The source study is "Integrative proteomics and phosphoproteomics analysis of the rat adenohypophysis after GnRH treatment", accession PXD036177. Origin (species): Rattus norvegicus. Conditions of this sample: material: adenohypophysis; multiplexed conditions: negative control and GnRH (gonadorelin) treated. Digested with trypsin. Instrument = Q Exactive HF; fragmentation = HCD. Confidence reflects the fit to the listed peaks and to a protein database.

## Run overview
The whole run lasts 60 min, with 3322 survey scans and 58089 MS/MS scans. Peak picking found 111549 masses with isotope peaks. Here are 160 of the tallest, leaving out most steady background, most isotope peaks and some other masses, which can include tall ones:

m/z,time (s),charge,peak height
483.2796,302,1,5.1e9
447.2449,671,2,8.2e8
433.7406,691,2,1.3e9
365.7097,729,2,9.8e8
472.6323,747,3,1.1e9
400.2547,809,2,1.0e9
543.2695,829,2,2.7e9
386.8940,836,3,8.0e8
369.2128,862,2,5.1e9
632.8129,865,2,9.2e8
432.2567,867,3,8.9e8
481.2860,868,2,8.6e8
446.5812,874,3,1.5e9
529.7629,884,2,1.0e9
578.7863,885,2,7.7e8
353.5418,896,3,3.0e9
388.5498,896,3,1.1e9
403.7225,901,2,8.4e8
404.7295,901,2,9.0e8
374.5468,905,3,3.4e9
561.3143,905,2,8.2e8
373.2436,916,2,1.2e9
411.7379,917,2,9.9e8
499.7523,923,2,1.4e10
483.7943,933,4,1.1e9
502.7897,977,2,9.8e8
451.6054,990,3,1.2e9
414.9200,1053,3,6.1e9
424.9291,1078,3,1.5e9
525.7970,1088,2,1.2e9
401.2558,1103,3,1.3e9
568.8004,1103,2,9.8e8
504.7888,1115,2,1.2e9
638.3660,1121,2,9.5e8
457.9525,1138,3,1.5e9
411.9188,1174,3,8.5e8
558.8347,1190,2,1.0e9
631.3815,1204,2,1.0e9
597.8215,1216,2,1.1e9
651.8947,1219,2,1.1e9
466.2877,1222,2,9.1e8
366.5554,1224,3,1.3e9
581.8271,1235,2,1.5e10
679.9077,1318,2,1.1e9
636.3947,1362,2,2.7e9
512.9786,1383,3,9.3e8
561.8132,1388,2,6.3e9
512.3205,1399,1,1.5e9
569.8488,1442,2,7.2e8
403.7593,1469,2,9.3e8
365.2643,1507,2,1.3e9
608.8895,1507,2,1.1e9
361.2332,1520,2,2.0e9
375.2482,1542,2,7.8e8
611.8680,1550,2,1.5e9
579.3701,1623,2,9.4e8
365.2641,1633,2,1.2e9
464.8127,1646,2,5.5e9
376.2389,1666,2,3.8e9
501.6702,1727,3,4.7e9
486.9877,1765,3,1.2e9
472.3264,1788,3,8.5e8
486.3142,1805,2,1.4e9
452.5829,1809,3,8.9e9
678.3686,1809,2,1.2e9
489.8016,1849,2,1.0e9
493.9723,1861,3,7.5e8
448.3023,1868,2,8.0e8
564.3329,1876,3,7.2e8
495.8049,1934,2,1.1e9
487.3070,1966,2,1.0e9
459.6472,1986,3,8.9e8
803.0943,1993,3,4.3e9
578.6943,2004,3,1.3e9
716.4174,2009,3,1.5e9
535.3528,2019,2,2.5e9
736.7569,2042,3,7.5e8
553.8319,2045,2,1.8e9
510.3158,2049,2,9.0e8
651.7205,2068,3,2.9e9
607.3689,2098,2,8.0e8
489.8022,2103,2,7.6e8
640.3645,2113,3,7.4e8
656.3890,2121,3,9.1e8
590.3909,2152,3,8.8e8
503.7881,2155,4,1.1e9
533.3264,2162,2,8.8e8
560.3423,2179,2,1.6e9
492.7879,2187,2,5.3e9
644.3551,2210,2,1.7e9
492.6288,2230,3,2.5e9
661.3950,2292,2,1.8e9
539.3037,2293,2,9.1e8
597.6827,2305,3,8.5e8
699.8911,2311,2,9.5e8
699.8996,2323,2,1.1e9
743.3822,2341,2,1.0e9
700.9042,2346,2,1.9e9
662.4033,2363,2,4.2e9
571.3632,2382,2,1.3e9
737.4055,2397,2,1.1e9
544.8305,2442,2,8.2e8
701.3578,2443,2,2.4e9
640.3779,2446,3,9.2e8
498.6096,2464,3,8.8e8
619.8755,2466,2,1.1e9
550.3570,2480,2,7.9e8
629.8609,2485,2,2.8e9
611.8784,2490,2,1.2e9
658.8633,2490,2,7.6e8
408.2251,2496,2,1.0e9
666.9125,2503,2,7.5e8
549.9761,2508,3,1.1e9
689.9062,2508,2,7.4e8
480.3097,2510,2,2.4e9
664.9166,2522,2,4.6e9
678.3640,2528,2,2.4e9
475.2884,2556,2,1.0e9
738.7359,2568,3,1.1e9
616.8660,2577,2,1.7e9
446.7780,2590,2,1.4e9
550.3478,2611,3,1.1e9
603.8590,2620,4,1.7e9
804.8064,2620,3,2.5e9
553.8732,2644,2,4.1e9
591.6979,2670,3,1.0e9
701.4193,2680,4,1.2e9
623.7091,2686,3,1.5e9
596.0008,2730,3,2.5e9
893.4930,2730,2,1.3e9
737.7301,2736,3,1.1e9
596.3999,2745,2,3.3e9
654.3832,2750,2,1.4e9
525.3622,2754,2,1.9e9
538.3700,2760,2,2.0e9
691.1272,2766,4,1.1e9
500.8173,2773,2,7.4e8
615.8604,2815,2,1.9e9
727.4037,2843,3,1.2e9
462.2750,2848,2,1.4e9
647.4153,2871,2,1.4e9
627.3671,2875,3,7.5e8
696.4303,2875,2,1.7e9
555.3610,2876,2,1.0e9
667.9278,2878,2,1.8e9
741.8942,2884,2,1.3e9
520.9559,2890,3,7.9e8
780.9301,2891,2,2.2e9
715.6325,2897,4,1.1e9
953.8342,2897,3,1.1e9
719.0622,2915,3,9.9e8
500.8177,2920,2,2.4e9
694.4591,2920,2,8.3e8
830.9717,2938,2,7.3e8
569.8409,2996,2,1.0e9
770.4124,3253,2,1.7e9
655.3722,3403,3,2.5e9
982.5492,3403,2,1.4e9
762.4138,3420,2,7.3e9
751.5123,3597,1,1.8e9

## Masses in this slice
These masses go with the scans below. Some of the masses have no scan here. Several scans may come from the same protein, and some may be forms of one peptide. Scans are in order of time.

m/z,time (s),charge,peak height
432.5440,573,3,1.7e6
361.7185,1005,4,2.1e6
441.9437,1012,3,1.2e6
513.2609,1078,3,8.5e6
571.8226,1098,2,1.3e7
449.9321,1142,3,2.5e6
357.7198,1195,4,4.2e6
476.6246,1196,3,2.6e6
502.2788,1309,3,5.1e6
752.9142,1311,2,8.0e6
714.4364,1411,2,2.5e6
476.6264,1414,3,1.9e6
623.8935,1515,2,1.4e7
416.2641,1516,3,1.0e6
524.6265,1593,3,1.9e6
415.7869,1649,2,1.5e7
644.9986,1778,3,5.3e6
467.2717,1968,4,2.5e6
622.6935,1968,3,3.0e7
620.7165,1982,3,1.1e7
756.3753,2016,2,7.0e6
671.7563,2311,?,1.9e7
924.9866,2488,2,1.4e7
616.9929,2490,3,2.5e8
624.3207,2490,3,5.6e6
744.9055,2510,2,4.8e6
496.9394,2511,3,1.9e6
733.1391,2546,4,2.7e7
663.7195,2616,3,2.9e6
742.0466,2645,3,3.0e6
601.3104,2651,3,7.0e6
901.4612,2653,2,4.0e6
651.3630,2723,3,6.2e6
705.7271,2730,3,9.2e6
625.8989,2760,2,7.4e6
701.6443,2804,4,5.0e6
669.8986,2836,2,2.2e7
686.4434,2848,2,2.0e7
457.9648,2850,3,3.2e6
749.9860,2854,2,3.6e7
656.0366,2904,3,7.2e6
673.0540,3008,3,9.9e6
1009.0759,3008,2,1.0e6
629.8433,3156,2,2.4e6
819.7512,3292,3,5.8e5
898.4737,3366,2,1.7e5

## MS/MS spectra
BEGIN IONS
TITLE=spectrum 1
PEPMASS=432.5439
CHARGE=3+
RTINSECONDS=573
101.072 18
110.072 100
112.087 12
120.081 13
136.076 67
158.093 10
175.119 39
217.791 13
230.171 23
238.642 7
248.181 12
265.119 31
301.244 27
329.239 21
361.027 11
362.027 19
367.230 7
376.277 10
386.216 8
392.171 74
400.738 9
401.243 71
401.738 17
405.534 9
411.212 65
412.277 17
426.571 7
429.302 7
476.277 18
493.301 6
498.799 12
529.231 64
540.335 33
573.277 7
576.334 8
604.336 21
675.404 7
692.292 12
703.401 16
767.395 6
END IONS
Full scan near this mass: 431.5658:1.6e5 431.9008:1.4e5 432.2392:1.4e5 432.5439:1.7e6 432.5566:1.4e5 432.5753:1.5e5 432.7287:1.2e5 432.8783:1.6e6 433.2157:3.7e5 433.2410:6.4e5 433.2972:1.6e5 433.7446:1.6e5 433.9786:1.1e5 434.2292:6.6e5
Matched peaks: y1 +R 175.119, y3 +GC[Carbamidomethyl] 392.171, y4 +H 529.231, y4++ 265.119, y5 +Y 692.292, b1 +[TMT6plex]-V 329.239, b2 +M[Oxidation] 476.277, b3 +Q 604.336, b4 +Y 767.395, y1-NH3 158.093, b2-CH4SO 412.277, b3-CH4SO 540.335, b4-CH4SO 703.401, a1 301.244, a3 576.334, prec-CH4SO+++ 411.212, Q immonium 101.072, H immonium 110.072, R-NH3 immonium 112.087, Y immonium 136.076, tag ion 230.171
Candidate peptides:
1. [TMT6plex]-VM[Oxidation]QYHGC[Carbamidomethyl]R 0.99
From: Exosome complex component 10 (Exosc10, D4A1X2)

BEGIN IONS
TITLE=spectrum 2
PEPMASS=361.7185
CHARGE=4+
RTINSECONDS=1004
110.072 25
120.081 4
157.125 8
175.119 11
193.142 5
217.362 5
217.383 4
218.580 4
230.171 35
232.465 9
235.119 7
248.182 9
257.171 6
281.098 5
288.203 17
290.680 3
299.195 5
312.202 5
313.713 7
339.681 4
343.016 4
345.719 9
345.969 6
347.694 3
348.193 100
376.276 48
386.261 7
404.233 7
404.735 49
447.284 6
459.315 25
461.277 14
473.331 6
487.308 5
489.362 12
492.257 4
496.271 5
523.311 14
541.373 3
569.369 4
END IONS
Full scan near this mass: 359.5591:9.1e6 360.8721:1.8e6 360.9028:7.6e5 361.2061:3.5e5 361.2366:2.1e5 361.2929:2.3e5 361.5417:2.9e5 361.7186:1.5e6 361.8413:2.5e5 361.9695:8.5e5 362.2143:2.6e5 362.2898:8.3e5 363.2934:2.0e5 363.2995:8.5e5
Matched peaks: y1 +K[TMT6plex] 376.276, y2 +M[Oxidation] 523.311, b3++ +[TMT6plex]-RGH 290.680, b4++ +D 348.193, b4+++ 232.465, b5++ +L 404.735, b6++ +I 461.277, y2-CH4SO 459.315, b4-NH3++ 339.681, prec-CH4SO++++ 345.719, H immonium 110.072, tag ion 230.171, prec-CH4SO++++ isotope 345.969
Candidate peptides:
1. [TMT6plex]-RGHDLIM[Oxidation]K[TMT6plex] 0.99
From: DnaJ (Hsp40) homolog, subfamily A, member 4 (Dnaja4, Q4QR73)

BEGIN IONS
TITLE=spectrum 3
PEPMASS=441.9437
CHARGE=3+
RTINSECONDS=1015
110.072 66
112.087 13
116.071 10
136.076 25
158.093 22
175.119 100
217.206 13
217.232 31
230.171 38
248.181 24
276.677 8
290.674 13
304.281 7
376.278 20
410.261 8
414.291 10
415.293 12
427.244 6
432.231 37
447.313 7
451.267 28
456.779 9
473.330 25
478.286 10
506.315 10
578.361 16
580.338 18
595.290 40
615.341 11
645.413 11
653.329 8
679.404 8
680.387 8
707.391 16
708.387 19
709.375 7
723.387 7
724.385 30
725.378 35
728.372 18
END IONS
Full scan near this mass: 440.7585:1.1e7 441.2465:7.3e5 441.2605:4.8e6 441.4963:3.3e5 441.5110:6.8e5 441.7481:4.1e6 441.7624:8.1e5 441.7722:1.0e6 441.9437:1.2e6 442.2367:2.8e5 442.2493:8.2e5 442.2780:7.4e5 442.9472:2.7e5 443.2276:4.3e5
Matched peaks: y1 +K[TMT6plex] 376.278, y2 +P 473.330, y4 +AT 645.413, b3 +[TMT6plex]-VNH 580.338, b3++ 290.674, b4 +V 679.404, a2 415.293, H immonium 110.072, tag ion 230.171
Candidate peptides:
1. [TMT6plex]-VNHVATPK[TMT6plex] 0.45
From: Zinc finger and BTB domain containing 21 (Zbtb21, A0A8I5ZPL5), if the peptide is right

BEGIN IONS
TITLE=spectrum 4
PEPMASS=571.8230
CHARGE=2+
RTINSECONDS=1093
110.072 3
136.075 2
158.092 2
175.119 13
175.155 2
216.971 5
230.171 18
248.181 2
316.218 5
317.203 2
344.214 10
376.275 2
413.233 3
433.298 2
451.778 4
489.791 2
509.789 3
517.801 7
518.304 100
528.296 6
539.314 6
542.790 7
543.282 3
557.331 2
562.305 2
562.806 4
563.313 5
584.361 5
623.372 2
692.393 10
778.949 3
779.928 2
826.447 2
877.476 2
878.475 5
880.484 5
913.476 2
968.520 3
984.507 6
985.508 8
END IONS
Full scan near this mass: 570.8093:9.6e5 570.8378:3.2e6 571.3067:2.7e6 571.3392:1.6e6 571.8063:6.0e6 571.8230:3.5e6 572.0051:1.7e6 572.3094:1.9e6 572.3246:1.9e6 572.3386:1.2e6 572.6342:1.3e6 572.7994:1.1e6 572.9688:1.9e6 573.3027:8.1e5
Matched peaks: y1 +R 175.119, y8 826.447, b1 +[TMT6plex]-S 317.203, b4 +GPL 584.361, b8 968.520, y1-NH3 158.092, prec-NH3++ 563.313, tag ion 230.171
Candidate peptides:
1. [TMT6plex]-SGPLPSAER 0.90
From: Exosome complex component 10 (Exosc10, D4A1X2)

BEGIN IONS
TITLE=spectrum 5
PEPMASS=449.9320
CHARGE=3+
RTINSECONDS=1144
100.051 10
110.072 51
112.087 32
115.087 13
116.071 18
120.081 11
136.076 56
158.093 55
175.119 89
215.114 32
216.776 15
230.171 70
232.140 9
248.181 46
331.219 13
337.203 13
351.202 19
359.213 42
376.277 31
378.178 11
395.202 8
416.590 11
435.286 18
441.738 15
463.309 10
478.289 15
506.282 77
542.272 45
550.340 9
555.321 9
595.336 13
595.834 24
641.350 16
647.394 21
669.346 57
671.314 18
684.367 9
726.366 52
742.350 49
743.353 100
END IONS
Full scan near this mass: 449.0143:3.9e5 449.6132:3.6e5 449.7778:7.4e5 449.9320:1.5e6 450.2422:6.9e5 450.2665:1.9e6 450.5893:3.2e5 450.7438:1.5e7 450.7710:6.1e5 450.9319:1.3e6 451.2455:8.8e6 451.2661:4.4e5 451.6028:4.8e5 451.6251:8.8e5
Matched peaks: y1 +K[TMT6plex] 376.277, y2 +S 463.309, y3 +S 550.340, y4 +P 647.394, b3++ +[TMT6plex]-RWE 351.202, b2-NH3 555.321, b3-NH3 684.367, R-NH3 immonium 112.087, tag ion 230.171
Candidate peptides:
1. [TMT6plex]-RWEPSSK[TMT6plex] 0.75
From: Helicase with zinc finger (Helz, A0A8I6AMR5), if the peptide is right

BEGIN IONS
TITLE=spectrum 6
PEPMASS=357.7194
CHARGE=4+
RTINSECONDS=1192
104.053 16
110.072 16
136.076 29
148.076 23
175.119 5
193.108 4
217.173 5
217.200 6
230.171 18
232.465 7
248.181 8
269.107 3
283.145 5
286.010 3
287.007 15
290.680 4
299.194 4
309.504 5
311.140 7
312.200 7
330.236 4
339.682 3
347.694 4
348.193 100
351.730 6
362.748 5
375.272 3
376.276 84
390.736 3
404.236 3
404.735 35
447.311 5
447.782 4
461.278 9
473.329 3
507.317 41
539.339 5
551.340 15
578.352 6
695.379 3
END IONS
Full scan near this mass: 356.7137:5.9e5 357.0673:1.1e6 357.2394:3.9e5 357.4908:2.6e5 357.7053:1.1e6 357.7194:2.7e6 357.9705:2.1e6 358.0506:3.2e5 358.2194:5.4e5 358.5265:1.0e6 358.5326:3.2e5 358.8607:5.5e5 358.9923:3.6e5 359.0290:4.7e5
Against scan 2, this peptide measures about 16.00 Da lighter. The peaks in common include that scan's b3++, b4++, b4+++, b5++, b6++ and y1. Shifted by that mass: scan 2's y2 to 507.317.
Matched peaks: y1 +K[TMT6plex] 376.276, y2 +M 507.317, b3++ +[TMT6plex]-RGH 290.680, b4 +D 695.379, b4++ 348.193, b4+++ 232.465, b5++ +L 404.735, b6++ +I 461.278, b4-NH3++ 339.682, M immonium 104.053, H immonium 110.072, tag ion 230.171
Candidate peptides:
1. [TMT6plex]-RGHDLIMK[TMT6plex] 0.95
From: DnaJ (Hsp40) homolog, subfamily A, member 4 (Dnaja4, Q4QR73)

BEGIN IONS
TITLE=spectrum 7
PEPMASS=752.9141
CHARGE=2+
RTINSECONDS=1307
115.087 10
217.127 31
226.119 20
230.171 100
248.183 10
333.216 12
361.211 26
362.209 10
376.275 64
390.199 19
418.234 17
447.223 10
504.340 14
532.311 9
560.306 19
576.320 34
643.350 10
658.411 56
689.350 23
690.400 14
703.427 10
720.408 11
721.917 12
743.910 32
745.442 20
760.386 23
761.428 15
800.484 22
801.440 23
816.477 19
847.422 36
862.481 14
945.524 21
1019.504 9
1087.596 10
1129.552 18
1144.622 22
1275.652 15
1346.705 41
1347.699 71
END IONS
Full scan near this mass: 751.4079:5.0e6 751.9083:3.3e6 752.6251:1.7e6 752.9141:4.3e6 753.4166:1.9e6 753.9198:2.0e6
Matched peaks: y1 +K[TMT6plex] 376.275, y2 +Q 504.340, y4 +PG 658.411, y5 +S 745.442, y6 +A 816.477, y7 +E 945.524, b1 +[TMT6plex]-C[Carbamidomethyl] 390.199, b2 +G 447.223, b3 +I 560.306, b4 +E 689.350, b5 +A 760.386, b6 +S 847.422, b9 +PGQ 1129.552, a1 362.209, a3 532.311, prec-H2O++ 743.910, tag ion 230.171
Candidate peptides:
1. [TMT6plex]-C[Carbamidomethyl]GIEASPGQK[TMT6plex] 0.99
From: Rab effector Noc2 (Rph3al, O54880)

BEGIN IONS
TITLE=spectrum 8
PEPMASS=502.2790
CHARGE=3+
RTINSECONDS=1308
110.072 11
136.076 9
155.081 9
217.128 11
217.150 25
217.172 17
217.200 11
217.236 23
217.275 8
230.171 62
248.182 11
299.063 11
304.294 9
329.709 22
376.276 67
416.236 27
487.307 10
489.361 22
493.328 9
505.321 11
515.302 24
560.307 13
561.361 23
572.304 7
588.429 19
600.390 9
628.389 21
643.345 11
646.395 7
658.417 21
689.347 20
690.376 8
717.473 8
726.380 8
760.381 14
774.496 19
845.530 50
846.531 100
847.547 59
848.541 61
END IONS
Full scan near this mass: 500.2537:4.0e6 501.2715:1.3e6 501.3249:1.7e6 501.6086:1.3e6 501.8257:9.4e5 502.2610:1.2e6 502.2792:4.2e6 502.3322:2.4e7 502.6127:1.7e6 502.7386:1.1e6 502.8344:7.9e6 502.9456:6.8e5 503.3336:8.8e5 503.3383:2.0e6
The same neutral mass as scan 7, in a different charge state and at about the same time. Shared peaks include that scan's b3, b4, b5, y1 and y4.
Matched peaks: y1 +K[TMT6plex] 376.276, y3 +GQ 561.361, y4 +P 658.417, y4++ 329.709, b3 +[TMT6plex]-C[Carbamidomethyl]GI 560.307, b4 +E 689.347, b5 +A 760.381, y2-NH3 487.307, tag ion 230.171
Candidate peptides:
1. [TMT6plex]-C[Carbamidomethyl]GIEASPGQK[TMT6plex] 0.99
From: Rab effector Noc2 (Rph3al, O54880)

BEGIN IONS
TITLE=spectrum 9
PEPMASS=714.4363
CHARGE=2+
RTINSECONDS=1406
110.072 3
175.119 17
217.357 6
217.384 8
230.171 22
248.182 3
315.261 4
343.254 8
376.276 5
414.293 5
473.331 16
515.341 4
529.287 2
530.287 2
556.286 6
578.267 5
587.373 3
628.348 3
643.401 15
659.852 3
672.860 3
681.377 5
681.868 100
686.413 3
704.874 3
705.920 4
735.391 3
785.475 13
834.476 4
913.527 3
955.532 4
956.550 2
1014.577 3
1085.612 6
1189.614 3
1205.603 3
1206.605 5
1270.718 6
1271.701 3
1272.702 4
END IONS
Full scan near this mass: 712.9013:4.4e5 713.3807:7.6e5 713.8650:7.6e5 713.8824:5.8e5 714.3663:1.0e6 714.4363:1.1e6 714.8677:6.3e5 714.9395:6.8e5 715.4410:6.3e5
Matched peaks: y1 +K[TMT6plex] 376.276, y2 +P 473.331, y3 +N 587.373, y5 +PT 785.475, y6 +Q 913.527, y7 +T 1014.577, y8 +A 1085.612, b1 +[TMT6plex]-I 343.254, b2 +A 414.293, b3 +T 515.341, b4 +Q 643.401, b7 +PTN 955.532, a1 315.261, prec-NH3++ 705.920, tag ion 230.171
Candidate peptides:
1. [TMT6plex]-IATQPTNPK[TMT6plex] 0.99
From: mitogen-activated protein kinase kinase kinase (Map3k2, F1M9D0)

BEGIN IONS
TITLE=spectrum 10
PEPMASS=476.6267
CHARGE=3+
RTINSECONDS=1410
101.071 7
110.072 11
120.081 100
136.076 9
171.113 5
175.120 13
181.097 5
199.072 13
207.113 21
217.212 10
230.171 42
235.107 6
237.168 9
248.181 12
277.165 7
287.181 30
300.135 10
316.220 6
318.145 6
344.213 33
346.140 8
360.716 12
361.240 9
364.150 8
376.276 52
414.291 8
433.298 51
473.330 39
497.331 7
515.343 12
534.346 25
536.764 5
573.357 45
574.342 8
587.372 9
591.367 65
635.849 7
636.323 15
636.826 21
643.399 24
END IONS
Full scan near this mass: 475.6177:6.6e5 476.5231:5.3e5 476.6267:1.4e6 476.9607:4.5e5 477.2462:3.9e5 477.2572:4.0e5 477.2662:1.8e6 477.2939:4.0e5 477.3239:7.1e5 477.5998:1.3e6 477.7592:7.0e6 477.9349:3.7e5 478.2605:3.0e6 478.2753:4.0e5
The same neutral mass as scan 9, at another charge and at about the same time. The peaks in common include that scan's b2, b3, b4, y1, y2 and y3.
Matched peaks: y1 +K[TMT6plex] 376.276, y2 +P 473.330, y2++ 237.168, y3 +N 587.372, b2 +[TMT6plex]-IA 414.291, b3 +T 515.343, b4 +Q 643.399, b3-H2O 497.331, Q immonium 101.071, tag ion 230.171
Candidate peptides:
1. [TMT6plex]-IATQPTNPK[TMT6plex] 0.99
From: mitogen-activated protein kinase kinase kinase (Map3k2, F1M9D0)

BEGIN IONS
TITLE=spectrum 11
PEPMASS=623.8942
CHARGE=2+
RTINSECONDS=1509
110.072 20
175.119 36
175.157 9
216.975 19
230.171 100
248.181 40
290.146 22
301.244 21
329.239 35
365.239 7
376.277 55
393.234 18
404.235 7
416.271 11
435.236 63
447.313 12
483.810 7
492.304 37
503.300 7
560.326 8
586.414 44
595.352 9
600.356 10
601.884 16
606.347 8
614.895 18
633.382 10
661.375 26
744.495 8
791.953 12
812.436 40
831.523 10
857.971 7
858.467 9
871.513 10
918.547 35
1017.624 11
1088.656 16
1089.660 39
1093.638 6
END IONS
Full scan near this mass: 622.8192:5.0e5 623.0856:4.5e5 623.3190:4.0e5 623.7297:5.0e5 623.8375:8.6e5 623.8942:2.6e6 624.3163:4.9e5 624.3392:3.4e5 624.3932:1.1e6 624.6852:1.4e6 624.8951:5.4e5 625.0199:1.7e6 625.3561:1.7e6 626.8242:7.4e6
Matched peaks: y1 +K[TMT6plex] 376.277, y3 +PI 586.414, y6 +SGT 831.523, y7 +S 918.547, b1 +[TMT6plex]-V 329.239, b2 +S 416.271, b3 +S 503.300, b4 +G 560.326, b5 +T 661.375, b7 +PI 871.513, a1 301.244, a5 633.382, prec-H2O++ 614.895, tag ion 230.171
Candidate peptides:
1. [TMT6plex]-VSSGTPIK[TMT6plex] 0.99
From: Gamma-adducin (Add3, Q62847)

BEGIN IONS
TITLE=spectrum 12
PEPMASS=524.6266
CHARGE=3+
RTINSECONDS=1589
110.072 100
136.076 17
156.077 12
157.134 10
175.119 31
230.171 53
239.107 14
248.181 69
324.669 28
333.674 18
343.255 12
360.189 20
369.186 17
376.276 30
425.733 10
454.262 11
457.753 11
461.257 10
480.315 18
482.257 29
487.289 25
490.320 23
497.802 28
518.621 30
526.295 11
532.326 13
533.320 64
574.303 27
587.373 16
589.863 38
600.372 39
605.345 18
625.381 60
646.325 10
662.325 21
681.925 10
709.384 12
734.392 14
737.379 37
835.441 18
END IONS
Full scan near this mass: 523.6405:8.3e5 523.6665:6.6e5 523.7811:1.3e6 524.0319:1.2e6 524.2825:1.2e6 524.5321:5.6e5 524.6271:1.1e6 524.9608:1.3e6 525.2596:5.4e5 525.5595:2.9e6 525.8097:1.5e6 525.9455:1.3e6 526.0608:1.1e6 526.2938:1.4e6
Matched peaks: y1 +K[TMT6plex] 376.276, y2 +N 490.320, y3 +D 605.345, y4 +E 734.392, y5 +T 835.441, b2 +[TMT6plex]-AW 487.289, b3 +I 600.372, prec-H2O+++ 518.621, H immonium 110.072, tag ion 230.171
Candidate peptides:
1. [TMT6plex]-AWIHTEDNK[TMT6plex] 0.99
From: Nuclear transcription factor Y subunit gamma (Nfyc, Q62725)

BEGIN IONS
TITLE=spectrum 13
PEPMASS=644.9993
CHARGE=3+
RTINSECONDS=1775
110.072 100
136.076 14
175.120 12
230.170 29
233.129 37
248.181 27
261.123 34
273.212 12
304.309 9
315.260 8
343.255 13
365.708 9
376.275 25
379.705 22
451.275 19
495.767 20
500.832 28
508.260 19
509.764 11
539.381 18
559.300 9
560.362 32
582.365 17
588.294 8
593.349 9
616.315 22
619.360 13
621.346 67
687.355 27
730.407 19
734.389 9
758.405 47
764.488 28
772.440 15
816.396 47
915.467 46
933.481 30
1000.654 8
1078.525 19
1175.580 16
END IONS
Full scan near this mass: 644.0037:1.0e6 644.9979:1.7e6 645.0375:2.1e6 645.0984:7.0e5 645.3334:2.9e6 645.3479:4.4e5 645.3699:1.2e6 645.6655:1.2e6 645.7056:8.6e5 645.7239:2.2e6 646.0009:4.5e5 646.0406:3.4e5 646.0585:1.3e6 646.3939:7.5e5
Matched peaks: y1 +R 175.120, y5 559.300, y6 +G 616.315, y7 +A 687.355, y8 +E 816.396, y9 +V 915.467, y10 +Y 1078.525, y11 +P 1175.580, y11++ 588.294, b2 +[TMT6plex]-DY 508.260, b3 +L 621.346, b4 +H 758.405, b4++ 379.705, b6++ +PY 509.764, a3 593.349, a4 730.407, int PY-CO 233.129, int PY 261.123, H immonium 110.072, Y immonium 136.076, tag ion 230.170
Candidate peptides:
1. [TMT6plex]-DYLHPYVEAGNAQAR 0.99
From: Helicase with zinc finger (Helz, A0A8I6AMR5)

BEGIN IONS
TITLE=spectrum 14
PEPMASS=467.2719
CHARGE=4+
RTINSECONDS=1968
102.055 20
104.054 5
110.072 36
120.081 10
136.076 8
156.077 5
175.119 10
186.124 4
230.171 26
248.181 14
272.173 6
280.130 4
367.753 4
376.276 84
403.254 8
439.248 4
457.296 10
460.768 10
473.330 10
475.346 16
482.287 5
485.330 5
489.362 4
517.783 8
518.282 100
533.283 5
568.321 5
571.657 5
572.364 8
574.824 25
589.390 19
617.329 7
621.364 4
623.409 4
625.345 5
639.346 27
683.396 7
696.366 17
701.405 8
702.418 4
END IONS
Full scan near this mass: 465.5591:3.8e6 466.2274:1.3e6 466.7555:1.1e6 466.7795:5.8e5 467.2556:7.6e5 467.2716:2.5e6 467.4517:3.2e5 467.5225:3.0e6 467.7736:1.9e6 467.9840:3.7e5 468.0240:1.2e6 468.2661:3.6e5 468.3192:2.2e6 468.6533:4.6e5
Matched peaks: y1 +K[TMT6plex] 376.276, y2 +V 475.346, y3 +N 589.390, b3++ +[TMT6plex]-SMK[TMT6plex] 403.254, b4++ +D 460.768, b5++ +D 518.282, b6++ +L 574.824, b7++ +E 639.346, b8++ +N 696.366, y3-NH3 572.364, y4-NH3 701.405, E immonium 102.055, M immonium 104.054, tag ion 230.171
Candidate peptides:
1. [TMT6plex]-SMK[TMT6plex]DDLENVK[TMT6plex] 0.99
From: Integrin beta-1 (Itgb1, P49134)

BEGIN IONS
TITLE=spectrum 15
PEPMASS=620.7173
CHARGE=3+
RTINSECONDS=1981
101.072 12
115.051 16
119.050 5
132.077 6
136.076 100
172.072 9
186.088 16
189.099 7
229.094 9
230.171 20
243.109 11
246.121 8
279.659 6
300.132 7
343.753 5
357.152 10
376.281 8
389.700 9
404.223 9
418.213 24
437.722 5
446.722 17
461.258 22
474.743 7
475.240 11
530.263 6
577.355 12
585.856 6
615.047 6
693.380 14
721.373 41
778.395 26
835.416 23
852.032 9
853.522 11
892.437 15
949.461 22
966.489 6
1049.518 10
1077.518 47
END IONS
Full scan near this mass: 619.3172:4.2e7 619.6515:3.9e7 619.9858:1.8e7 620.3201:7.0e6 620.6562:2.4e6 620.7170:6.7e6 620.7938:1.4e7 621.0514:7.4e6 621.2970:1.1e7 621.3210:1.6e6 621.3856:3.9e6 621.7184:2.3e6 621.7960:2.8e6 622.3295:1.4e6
Matched peaks: y1 +K[TMT6plex] 376.281, y3 +SN 577.355, b2++ +[TMT6plex]-VK[TMT6plex] 343.753, b6++ 585.856, prec-NH3+++ 615.047, tag ion 230.171
Candidate peptides:
1. [TMT6plex]-VK[TMT6plex]PLNC[Carbamidomethyl]LSNK[TMT6plex] 0.90
From: 5'-nucleotidase domain-containing protein 1 (Nt5dc1, A0A9K3Y748)

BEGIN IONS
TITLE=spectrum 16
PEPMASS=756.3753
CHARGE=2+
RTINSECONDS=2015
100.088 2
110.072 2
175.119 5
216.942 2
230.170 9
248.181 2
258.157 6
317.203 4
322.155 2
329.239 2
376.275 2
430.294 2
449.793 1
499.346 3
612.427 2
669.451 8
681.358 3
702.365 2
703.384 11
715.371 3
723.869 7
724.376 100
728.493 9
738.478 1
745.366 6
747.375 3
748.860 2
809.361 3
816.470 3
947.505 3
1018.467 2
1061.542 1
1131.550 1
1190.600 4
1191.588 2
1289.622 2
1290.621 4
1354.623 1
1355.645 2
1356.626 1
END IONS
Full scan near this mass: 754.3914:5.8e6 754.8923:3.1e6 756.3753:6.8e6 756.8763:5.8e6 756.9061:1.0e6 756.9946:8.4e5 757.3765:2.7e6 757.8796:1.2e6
Matched peaks: y1 +R 175.119, y2 +M[Oxidation] 322.155, y6 809.361, b1 +[TMT6plex]-S 317.203, b2 +L 430.294, b5 +GTD 703.384, b6 +L 816.470, b7 +M 947.505, b8 +N 1061.542, b9 +E 1190.600, y2-CH4SO 258.157, y6-CH4SO 745.366, y9-CH4SO 1018.467, y10-CH4SO 1131.550, prec-CH4SO++ 724.376, prec-H2O++ 747.375, tag ion 230.170
Candidate peptides:
1. [TMT6plex]-SLGTDLMNEM[Oxidation]R 0.99
From: Integrin beta-1 (Itgb1, P49134)

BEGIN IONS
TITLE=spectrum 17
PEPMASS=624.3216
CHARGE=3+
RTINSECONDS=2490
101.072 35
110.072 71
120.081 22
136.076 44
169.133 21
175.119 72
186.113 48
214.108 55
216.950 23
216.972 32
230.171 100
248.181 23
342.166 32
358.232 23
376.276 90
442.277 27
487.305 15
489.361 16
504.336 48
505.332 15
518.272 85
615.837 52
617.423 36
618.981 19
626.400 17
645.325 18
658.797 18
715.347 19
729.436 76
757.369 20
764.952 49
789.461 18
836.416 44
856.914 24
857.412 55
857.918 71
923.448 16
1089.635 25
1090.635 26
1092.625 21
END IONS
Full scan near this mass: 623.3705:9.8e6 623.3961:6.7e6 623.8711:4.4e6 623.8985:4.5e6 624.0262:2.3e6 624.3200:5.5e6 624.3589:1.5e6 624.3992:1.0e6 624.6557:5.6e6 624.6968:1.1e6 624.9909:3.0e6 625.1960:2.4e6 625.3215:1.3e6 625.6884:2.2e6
Matched peaks: -
Candidate peptides: not identified

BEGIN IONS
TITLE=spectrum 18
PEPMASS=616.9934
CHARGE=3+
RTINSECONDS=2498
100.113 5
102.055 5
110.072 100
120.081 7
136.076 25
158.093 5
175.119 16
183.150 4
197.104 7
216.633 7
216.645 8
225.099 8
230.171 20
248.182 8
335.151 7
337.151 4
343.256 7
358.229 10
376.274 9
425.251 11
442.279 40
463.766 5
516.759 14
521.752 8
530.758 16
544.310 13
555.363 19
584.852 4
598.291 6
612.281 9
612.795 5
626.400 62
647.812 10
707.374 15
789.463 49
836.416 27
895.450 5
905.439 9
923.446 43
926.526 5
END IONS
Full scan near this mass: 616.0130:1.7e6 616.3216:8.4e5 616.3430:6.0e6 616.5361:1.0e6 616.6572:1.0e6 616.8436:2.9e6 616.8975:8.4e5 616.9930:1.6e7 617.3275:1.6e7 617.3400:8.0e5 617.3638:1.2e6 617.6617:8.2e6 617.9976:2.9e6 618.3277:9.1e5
Matched peaks: y1 +R 175.119, y4 +PLG 442.279, y5 +L 555.363, y6 +A 626.400, y7 +Y 789.463, y8 +H 926.526, y8++ 463.766, b1 +[TMT6plex]-Q 358.229, b2 +W 544.310, b3 +Y 707.374, b4 +E 836.416, b5 +S 923.446, b6++ +H 530.758, b8++ +YA 647.812, y1-NH3 158.093, y4-NH3 425.251, b5-H2O 905.439, b6-H2O++ 521.752, a5 895.450, int SH-CO 197.104, int SH 225.099, E immonium 102.055, H immonium 110.072, Y immonium 136.076, tag ion 230.171
Candidate peptides:
1. [TMT6plex]-QWYESHYALPLGR 0.99
From: Small ribosomal subunit protein eS8 (Rps8, P62243)

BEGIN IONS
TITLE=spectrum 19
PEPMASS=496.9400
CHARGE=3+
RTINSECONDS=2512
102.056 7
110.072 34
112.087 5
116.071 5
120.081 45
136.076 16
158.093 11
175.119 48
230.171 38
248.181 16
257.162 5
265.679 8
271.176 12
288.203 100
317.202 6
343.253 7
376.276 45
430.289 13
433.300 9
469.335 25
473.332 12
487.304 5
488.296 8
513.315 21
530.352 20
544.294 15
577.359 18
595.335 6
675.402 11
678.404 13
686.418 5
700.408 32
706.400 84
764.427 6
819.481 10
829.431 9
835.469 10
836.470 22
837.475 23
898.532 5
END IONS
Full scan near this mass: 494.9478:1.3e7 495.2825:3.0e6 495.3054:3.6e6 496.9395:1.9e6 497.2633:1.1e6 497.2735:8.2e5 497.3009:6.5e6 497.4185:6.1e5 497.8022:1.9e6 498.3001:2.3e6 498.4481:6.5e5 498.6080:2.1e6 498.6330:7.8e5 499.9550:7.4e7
Matched peaks: y1 +R 175.119, y2 +L 288.203, y4 +PQ 513.315, y4++ 257.162, b3 +[TMT6plex]-NAE 544.294, b6 +LDG 829.431, y1-NH3 158.093, y2-NH3 271.176, E immonium 102.056, R-NH3 immonium 112.087, F immonium 120.081, tag ion 230.171
Candidate peptides:
1. [TMT6plex]-NAELDGFPQLR 0.99
From: Kinase suppressor of ras 2 (Ksr2, M0RBD3)

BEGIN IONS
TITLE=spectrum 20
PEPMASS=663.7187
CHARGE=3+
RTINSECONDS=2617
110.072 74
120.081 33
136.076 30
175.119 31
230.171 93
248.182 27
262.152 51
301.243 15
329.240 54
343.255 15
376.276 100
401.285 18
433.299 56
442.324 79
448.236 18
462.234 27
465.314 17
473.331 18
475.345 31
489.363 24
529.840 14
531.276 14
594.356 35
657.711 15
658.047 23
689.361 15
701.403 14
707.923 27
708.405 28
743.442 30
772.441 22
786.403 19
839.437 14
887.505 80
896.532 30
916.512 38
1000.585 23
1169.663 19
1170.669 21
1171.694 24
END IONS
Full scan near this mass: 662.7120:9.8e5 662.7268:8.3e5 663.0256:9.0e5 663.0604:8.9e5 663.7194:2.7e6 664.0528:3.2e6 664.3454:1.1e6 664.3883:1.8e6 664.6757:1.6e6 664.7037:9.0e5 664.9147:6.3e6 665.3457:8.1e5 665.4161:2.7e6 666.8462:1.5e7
Matched peaks: y1 +R 175.119, y2 +S 262.152, y6 689.361, b3++ +[TMT6plex]-K[TMT6plex]TL 401.285, b4++ +Q 465.314, b5++ +E 529.840, b6++ +E 594.356, b8++ +IN 707.923, b9++ +A 743.442, b6-NH3 1170.669, prec-H2O+++ 657.711, prec-NH3+++ 658.047, tag ion 230.171
Candidate peptides:
1. [TMT6plex]-K[TMT6plex]TLQEEINALESR 0.99
From: Prefoldin subunit 4 (Pfdn4, M0R5N4)

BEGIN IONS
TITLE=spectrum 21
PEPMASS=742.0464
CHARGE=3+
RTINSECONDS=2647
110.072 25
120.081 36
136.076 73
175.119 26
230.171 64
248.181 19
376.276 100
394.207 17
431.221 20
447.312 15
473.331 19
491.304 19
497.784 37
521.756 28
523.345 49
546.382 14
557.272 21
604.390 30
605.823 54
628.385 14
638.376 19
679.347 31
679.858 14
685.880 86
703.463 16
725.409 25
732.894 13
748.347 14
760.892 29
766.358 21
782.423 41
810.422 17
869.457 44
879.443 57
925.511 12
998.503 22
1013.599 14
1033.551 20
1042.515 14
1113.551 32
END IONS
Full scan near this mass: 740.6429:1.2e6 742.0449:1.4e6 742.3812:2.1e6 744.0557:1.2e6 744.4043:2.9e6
Matched peaks: y1 +K[TMT6plex] 376.276, y2 +F 523.345, y3 +D 638.376, y4 +S 725.409, y5 +G 782.423, y6 +S 869.457, y7 +E 998.503, b6 766.358, b7 +L 879.443, b8 +Y 1042.515, b9 +A 1113.551, b6-H2O 748.347, F immonium 120.081, Y immonium 136.076, tag ion 230.171
Candidate peptides:
1. [TMT6plex]-SAM[Oxidation]GSSLYALESGSDFK[TMT6plex] 0.99
From: Extracellular matrix organizing protein FRAS1 (Fras1, A0A8I6AIZ0)

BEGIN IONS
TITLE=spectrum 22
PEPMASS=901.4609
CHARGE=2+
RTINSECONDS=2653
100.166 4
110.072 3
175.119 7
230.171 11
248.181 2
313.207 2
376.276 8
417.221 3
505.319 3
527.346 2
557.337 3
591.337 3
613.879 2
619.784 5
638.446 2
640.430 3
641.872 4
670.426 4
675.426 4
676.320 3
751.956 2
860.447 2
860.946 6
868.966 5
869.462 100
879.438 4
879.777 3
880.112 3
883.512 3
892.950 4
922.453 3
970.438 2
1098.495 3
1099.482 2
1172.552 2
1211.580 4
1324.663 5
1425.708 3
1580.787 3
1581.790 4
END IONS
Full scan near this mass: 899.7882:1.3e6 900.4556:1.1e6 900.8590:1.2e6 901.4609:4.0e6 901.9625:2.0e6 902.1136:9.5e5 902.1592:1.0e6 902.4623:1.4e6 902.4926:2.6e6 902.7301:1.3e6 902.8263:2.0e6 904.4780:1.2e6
Matched peaks: y1 +R 175.119, y3 +QN 417.221, y7 970.438, y8 +Q 1098.495, y9 +L 1211.580, y10 +I 1324.663, y11 +T 1425.708, b3 +[TMT6plex]-M[Oxidation]TI 591.337, prec-CH4SO++ 869.462, prec-NH3++ 892.950, tag ion 230.171
Candidate peptides:
1. [TMT6plex]-M[Oxidation]TILQNYFEQNR 0.90
From: V-type proton ATPase subunit G (Atp6v1g1, B2GUV5)

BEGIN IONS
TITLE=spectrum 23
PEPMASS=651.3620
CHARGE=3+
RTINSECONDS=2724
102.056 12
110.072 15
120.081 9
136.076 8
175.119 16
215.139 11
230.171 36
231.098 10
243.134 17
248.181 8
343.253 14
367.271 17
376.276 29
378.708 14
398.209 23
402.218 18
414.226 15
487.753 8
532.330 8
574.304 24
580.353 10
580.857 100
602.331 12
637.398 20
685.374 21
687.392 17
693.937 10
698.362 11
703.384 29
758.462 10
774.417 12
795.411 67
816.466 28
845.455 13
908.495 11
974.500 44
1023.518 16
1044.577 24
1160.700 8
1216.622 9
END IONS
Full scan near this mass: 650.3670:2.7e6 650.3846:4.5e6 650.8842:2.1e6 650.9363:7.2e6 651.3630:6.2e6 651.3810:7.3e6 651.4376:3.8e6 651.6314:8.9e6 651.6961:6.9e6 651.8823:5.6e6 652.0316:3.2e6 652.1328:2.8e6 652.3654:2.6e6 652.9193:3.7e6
Matched peaks: y1 +R 175.119, y6 698.362, y7 +P 795.411, y7++ 398.209, y8 +L 908.495, y9 +D 1023.518, b2 +[TMT6plex]-GN[Deamidated] 402.218, b4 +SL 602.331, b5 +T 703.384, b6 +L 816.466, b8 +ID 1044.577, b5-H2O 685.374, E immonium 102.056, H immonium 110.072, tag ion 230.171
Candidate peptides:
1. [TMT6plex]-GN[Deamidated]SLTLIDLPGHESLR 0.98
From: Signal recognition particle receptor subunit beta (Q7TP24)

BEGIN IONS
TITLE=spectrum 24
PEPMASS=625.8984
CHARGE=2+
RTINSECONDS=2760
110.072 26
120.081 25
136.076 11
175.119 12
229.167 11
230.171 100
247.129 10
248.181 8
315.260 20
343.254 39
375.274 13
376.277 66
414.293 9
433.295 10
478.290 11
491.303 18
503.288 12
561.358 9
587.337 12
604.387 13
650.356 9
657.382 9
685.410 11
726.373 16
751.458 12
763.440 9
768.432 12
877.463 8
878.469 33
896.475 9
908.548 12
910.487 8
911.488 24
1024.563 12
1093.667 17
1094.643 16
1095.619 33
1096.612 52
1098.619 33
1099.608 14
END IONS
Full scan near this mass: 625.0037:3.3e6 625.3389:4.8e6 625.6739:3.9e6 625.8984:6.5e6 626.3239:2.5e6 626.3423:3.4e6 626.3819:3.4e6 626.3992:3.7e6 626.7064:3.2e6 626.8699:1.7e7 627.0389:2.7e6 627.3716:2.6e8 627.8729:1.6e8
Matched peaks: y1 +K[TMT6plex] 376.277, y2 +G 433.295, y7 908.548, b1 +[TMT6plex]-L 343.254, b2 +A 414.293, b3 +F 561.358, a1 315.260, F immonium 120.081, tag ion 230.171
Candidate peptides:
1. [TMT6plex]-LAFLSGGK[TMT6plex] 0.95
From: SEC14 domain and spectrin repeat-containing protein 1 (Sestd1, B5DFL9)

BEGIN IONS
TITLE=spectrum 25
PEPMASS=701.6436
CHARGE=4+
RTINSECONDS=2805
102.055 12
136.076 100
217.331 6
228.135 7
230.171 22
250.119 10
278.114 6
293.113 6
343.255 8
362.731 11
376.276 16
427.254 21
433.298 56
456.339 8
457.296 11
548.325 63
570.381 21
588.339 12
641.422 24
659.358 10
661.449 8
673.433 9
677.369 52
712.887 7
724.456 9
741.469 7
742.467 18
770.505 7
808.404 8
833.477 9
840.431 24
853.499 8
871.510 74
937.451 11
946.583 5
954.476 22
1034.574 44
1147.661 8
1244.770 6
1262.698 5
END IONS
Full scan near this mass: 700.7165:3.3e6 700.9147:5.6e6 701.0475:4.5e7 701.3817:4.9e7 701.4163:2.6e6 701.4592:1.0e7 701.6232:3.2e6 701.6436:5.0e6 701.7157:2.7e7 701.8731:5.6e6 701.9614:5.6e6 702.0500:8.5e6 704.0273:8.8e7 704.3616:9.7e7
Matched peaks: y1 +K[TMT6plex] 376.276, y4 +PIS 673.433, y5 +P 770.505, b5 808.404, E immonium 102.055, Y immonium 136.076, tag ion 230.171
Candidate peptides:
1. [TMT6plex]-TFNSELYSLNDYK[TMT6plex]PPISK[TMT6plex] 0.60
2. [TMT6plex]-IIK[TMT6plex]AAPSC[Carbamidomethyl]AIM[Oxidation]ISTYEFGK[TMT6plex] 0.05
The fragments do not clearly separate these candidates.
From: SR-related and CTD-associated factor 8 (Scaf8, Q63623), if the peptide is right

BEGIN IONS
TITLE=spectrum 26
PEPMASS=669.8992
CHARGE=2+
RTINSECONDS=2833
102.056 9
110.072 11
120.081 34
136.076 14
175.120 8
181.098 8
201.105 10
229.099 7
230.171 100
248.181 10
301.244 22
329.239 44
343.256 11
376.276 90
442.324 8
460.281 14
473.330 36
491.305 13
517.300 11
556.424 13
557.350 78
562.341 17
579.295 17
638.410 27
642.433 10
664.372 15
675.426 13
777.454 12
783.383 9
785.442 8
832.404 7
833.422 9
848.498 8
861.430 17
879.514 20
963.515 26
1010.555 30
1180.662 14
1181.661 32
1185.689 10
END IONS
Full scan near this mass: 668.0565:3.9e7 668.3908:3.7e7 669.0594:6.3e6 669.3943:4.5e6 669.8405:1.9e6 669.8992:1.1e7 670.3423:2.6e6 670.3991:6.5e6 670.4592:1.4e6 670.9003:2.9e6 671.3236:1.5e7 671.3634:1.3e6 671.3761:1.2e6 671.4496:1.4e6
Matched peaks: y1 +K[TMT6plex] 376.276, y2 +D 491.305, y3 +A 562.341, y4 +L 675.426, y6 +GF 879.514, y7 +M 1010.555, b1 +[TMT6plex]-V 329.239, b2 +M 460.281, b3 +G 517.300, b4 +F 664.372, b5 +L 777.454, b6 +A 848.498, b7 +D 963.515, a1 301.244, F immonium 120.081, tag ion 230.171
Candidate peptides:
1. [TMT6plex]-VMGFLADK[TMT6plex] 0.99
From: Cleavage and polyadenylation specific factor 3 (Cpsf3, A0A8I5ZTR8)

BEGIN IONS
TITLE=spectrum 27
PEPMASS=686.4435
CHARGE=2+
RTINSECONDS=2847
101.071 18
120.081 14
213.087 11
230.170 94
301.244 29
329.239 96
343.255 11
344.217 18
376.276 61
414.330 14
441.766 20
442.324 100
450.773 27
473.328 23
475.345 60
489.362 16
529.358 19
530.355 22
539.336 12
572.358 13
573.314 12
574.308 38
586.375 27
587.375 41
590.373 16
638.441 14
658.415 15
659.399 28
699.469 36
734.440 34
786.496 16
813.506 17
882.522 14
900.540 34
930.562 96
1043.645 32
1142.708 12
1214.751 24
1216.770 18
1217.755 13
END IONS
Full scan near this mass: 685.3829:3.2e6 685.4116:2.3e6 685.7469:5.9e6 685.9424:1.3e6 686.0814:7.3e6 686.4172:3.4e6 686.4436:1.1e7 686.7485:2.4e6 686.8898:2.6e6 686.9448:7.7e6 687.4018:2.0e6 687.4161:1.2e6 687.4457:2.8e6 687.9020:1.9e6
Matched peaks: y1 +K[TMT6plex] 376.276, y2 +P 473.328, y3 +G 530.355, y4 +G 587.375, y5 +F 734.440, y7 +PV 930.562, y8 +L 1043.645, b1 +[TMT6plex]-V 329.239, b2 +L 442.324, b4 +PV 638.441, a1 301.244, a2 414.330, F immonium 120.081, tag ion 230.170
Candidate peptides:
1. [TMT6plex]-VLPVFGGPK[TMT6plex] 0.99
From: SR-related and CTD-associated factor 8 (Scaf8, Q63623)

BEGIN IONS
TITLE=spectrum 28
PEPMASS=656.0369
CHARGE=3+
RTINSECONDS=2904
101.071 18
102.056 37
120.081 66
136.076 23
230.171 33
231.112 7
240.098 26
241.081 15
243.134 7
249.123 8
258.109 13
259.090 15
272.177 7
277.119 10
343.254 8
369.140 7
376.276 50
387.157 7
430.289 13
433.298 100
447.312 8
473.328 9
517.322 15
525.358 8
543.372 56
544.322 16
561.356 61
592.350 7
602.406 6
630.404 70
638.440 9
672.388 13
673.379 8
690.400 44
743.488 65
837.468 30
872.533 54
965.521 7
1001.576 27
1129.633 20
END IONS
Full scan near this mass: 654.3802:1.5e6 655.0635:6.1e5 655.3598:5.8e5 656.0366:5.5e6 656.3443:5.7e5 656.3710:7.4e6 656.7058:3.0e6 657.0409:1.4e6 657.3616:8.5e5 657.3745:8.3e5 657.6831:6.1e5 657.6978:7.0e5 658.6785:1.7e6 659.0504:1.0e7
Matched peaks: y1 +K[TMT6plex] 376.276, y2 +G 433.298, y3 +Q 561.356, y4 +Q[Deamidated] 690.400, y5 +F 837.468, y6 +Q 965.521, b1 +[TMT6plex]-I 343.254, b2 +S 430.289, b3 +S 517.322, b4 +L 630.404, b5 +L 743.488, b6 +E 872.533, b7 +E 1001.576, b8 +Q 1129.633, y4-H2O 672.388, y4-NH3 673.379, a4 602.406, int EQ-H2O 240.098, int LE 243.134, int FQ[Deamidated]-CO 249.123, int EQ 258.109, int FQ[Deamidated] 277.119, Q immonium 101.071, E immonium 102.056, F immonium 120.081, tag ion 230.171
Candidate peptides:
1. [TMT6plex]-ISSLLEEQFQ[Deamidated]QGK[TMT6plex] 0.98
From: Small ribosomal subunit protein eS8 (Rps8, P62243)

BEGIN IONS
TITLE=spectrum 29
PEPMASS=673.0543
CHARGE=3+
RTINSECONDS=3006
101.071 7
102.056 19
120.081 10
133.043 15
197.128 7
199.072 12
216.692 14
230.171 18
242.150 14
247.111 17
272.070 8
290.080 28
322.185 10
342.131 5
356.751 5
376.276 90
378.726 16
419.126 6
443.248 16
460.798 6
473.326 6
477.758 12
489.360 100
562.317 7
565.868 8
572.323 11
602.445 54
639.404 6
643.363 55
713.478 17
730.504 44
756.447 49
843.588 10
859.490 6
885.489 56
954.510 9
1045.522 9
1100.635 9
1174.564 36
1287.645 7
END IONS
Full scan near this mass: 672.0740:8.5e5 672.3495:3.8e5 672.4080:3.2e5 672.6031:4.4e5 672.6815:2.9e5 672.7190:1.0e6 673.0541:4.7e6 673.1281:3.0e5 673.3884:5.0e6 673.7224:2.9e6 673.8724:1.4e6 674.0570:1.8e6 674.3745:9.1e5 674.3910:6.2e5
Matched peaks: y1 +K[TMT6plex] 376.276, y2 +L 489.360, y3 +L 602.445, y4 +Q 730.504, y5 +I 843.588, b3 +[TMT6plex]-EVN 572.323, b4 +A 643.363, b5 +L 756.447, b6 +E 885.489, b7 +C[Carbamidomethyl] 1045.522, b8 +E 1174.564, b9 +I 1287.645, y4-NH3 713.478, int IQ 242.150, int EC[Carbamidomethyl]-H2O 272.070, int EC[Carbamidomethyl] 290.080, int EC[Carbamidomethyl]E 419.126, Q immonium 101.071, E immonium 102.056, C(cam) immonium 133.043, tag ion 230.171
Candidate peptides:
1. [TMT6plex]-EVNALEC[Carbamidomethyl]EIQLLK[TMT6plex] 0.99
From: mitogen-activated protein kinase kinase kinase (Map3k2, F1M9D0)

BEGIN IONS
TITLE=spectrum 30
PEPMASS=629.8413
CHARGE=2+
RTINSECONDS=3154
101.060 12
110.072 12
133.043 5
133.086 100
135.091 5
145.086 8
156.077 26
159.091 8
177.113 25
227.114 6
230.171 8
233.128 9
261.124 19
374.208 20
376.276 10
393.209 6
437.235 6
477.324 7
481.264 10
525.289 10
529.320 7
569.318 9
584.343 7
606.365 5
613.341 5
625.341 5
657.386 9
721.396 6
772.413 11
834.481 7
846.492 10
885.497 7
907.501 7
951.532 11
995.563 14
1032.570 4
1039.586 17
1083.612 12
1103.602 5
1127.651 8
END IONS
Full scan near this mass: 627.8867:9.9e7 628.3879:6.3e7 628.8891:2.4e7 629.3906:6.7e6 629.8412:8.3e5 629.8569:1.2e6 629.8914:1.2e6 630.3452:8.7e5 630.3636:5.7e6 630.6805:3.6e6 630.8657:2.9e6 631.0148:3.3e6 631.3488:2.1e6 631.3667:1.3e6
Matched peaks: y1 +H 156.077, y2 +A 227.114, b3 +[TMT6plex]-LAD 529.320, b6 +LFG 846.492, b7 +W 1032.570, b8 +A 1103.602, H immonium 110.072, W immonium 159.091, tag ion 230.171
Candidate peptides:
1. [TMT6plex]-LADLFGWAH 0.90
From: Gamma-adducin (Add3, Q62847)

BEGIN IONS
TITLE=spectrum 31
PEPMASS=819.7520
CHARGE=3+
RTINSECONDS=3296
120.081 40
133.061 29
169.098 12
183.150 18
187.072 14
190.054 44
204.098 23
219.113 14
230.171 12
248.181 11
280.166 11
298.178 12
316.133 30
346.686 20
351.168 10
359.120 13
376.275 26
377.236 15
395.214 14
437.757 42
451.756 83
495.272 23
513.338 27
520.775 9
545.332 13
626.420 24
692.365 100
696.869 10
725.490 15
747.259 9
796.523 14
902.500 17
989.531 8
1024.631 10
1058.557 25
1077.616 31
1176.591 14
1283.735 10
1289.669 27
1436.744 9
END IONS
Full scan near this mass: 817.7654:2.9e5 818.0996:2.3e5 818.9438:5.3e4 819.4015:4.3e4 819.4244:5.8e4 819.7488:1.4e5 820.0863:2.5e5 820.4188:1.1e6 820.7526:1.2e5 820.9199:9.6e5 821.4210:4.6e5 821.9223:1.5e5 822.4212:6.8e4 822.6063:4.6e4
Matched peaks: y1 +K[TMT6plex] 376.275, y2 +H 513.338, y3 +L 626.420, y4 +V 725.490, y5 +A 796.523, y7 +DL 1024.631, y9 +MQ 1283.735, b1 +[Acetyl]-M[Oxidation] 190.054, b6 747.259, int DDQ 359.120, tag ion 230.171
Candidate peptides:
1. [Acetyl]-M[Oxidation]DDQQALNSIMQDLAVLHK[TMT6plex] 0.99
From: mitogen-activated protein kinase kinase kinase (Map3k2, F1M9D0)

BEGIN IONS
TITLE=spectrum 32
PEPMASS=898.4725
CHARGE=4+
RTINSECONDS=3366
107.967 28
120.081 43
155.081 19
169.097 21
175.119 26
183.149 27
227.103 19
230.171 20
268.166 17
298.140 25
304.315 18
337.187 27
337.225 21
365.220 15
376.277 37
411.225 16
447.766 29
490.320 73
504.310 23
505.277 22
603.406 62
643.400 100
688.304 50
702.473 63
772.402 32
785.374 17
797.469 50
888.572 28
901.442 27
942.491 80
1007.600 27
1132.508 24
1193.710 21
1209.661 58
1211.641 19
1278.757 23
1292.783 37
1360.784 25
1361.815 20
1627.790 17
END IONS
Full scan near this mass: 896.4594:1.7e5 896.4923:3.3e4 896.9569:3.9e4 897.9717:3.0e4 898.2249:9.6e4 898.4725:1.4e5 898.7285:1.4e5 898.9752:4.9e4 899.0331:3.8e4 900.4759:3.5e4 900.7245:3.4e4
Matched peaks: y1 +R 175.119, y8 942.491, y11 +PGL 1209.661, y15 1627.790, b4 643.400, b6 +PG 797.469, b8 +PI 1007.600, b11 +LAS 1278.757, int GPI 268.166, int PGPI 365.220, F immonium 120.081, tag ion 230.171
Candidate peptides:
1. [TMT6plex]-AITQPGPILASPLN[Deamidated]NFVDESSPGLPIEEALDR 0.40
2. [TMT6plex]-AITQPGPILASPLNN[Deamidated]FVDESSPGLPIEEALDR 0.40
3. [TMT6plex]-AITQPGPILASPLNNFVDESSPGLPIEEALDR picked at isotope +1 0.10
Either deamidation, or the instrument picked a heavier isotope.
From: Helicase with zinc finger (Helz, A0A8I6AMR5)

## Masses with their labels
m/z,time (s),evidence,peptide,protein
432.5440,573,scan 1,[TMT6plex]-VM[Oxidation]QYHGC[Carbamidomethyl]R,Exosc10
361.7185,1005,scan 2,[TMT6plex]-RGHDLIM[Oxidation]K[TMT6plex],Dnaja4
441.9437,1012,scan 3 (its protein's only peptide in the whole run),[TMT6plex]-VNHVATPK[TMT6plex] (only a guess),"Zbtb21, if the peptide is right (rests on one peptide)"
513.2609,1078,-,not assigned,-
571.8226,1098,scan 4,[TMT6plex]-SGPLPSAER,Exosc10
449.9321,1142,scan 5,[TMT6plex]-RWEPSSK[TMT6plex] (uncertain),"Helz, if the peptide is right"
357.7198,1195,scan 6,[TMT6plex]-RGHDLIMK[TMT6plex],Dnaja4
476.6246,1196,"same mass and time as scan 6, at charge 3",[TMT6plex]-RGHDLIMK[TMT6plex],Dnaja4
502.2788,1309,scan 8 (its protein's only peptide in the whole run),[TMT6plex]-C[Carbamidomethyl]GIEASPGQK[TMT6plex],Rph3al (rests on one peptide)
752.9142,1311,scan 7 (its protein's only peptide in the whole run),[TMT6plex]-C[Carbamidomethyl]GIEASPGQK[TMT6plex],Rph3al (rests on one peptide)
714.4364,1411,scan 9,[TMT6plex]-IATQPTNPK[TMT6plex],Map3k2
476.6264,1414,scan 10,[TMT6plex]-IATQPTNPK[TMT6plex],Map3k2
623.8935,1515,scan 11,[TMT6plex]-VSSGTPIK[TMT6plex],Add3
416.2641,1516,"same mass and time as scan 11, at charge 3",[TMT6plex]-VSSGTPIK[TMT6plex],Add3
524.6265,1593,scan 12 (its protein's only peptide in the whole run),[TMT6plex]-AWIHTEDNK[TMT6plex],Nfyc (rests on one peptide)
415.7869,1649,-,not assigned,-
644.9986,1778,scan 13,[TMT6plex]-DYLHPYVEAGNAQAR,Helz
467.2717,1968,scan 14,[TMT6plex]-SMK[TMT6plex]DDLENVK[TMT6plex],Itgb1
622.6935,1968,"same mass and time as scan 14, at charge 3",[TMT6plex]-SMK[TMT6plex]DDLENVK[TMT6plex],Itgb1
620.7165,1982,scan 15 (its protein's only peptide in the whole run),[TMT6plex]-VK[TMT6plex]PLNC[Carbamidomethyl]LSNK[TMT6plex],Nt5dc1 (rests on one peptide)
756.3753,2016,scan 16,[TMT6plex]-SLGTDLMNEM[Oxidation]R,Itgb1
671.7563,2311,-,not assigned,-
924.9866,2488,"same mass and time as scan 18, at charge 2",[TMT6plex]-QWYESHYALPLGR,Rps8
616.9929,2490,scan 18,[TMT6plex]-QWYESHYALPLGR,Rps8
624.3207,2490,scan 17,not assigned,-
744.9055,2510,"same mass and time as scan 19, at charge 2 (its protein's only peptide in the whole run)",[TMT6plex]-NAELDGFPQLR,Ksr2 (rests on one peptide)
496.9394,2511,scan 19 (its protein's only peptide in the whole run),[TMT6plex]-NAELDGFPQLR,Ksr2 (rests on one peptide)
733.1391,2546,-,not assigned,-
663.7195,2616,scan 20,[TMT6plex]-K[TMT6plex]TLQEEINALESR,Pfdn4
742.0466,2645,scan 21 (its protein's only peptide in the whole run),[TMT6plex]-SAM[Oxidation]GSSLYALESGSDFK[TMT6plex],Fras1 (rests on one peptide)
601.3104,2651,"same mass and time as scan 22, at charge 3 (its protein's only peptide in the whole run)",[TMT6plex]-M[Oxidation]TILQNYFEQNR,Atp6v1g1 (rests on one peptide)
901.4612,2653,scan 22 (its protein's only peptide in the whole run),[TMT6plex]-M[Oxidation]TILQNYFEQNR,Atp6v1g1 (rests on one peptide)
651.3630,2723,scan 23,[TMT6plex]-GN[Deamidated]SLTLIDLPGHESLR,Signal recognition particle receptor subunit beta (Q7TP24)
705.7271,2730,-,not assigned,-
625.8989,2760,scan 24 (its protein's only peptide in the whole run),[TMT6plex]-LAFLSGGK[TMT6plex],Sestd1 (rests on one peptide)
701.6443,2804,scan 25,[TMT6plex]-TFNSELYSLNDYK[TMT6plex]PPISK[TMT6plex] (uncertain),"Scaf8, if the peptide is right"
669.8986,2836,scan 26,[TMT6plex]-VMGFLADK[TMT6plex],Cpsf3
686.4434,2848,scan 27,[TMT6plex]-VLPVFGGPK[TMT6plex],Scaf8
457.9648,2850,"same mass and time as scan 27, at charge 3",[TMT6plex]-VLPVFGGPK[TMT6plex],Scaf8
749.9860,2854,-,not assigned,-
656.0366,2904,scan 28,[TMT6plex]-ISSLLEEQFQ[Deamidated]QGK[TMT6plex],Rps8
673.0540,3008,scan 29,[TMT6plex]-EVNALEC[Carbamidomethyl]EIQLLK[TMT6plex],Map3k2
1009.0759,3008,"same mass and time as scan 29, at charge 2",[TMT6plex]-EVNALEC[Carbamidomethyl]EIQLLK[TMT6plex],Map3k2
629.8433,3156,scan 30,[TMT6plex]-LADLFGWAH,Add3
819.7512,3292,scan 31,[Acetyl]-M[Oxidation]DDQQALNSIMQDLAVLHK[TMT6plex],Map3k2
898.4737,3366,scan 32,[TMT6plex]-AITQPGPILASPLN[Deamidated]NFVDESSPGLPIEEALDR (uncertain),Helz

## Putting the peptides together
- Scans 1 and 4: 2 peptides of Exosome complex component 10 (Exosc10, D4A1X2). These scans cover residues 87-94 and 593-601 of its 885 residues.
- Scans 9, 10, 29 and 31: 3 peptides of mitogen-activated protein kinase kinase kinase (Map3k2, F1M9D0). These scans cover residues 1-19, 399-411 and 573-581 of its 619 residues.
- Scans 11 and 30: 2 peptides of Gamma-adducin (Add3, Q62847). These scans cover residues 147-155 and 477-484 of its 705 residues.
- Scans 13 and 32: 2 peptides of Helicase with zinc finger (Helz, A0A8I6AMR5). These scans cover residues 726-740 and 1505-1536 of its 1980 residues. Scan 5 may belong here too.
- Scans 14 and 16: 2 peptides of Integrin beta-1 (Itgb1, P49134). These scans cover residues 154-174 of its 799 residues.
- Scans 18 and 28: 2 peptides of Small ribosomal subunit protein eS8 (Rps8, P62243). These scans cover residues 111-123 and 158-170 of its 208 residues.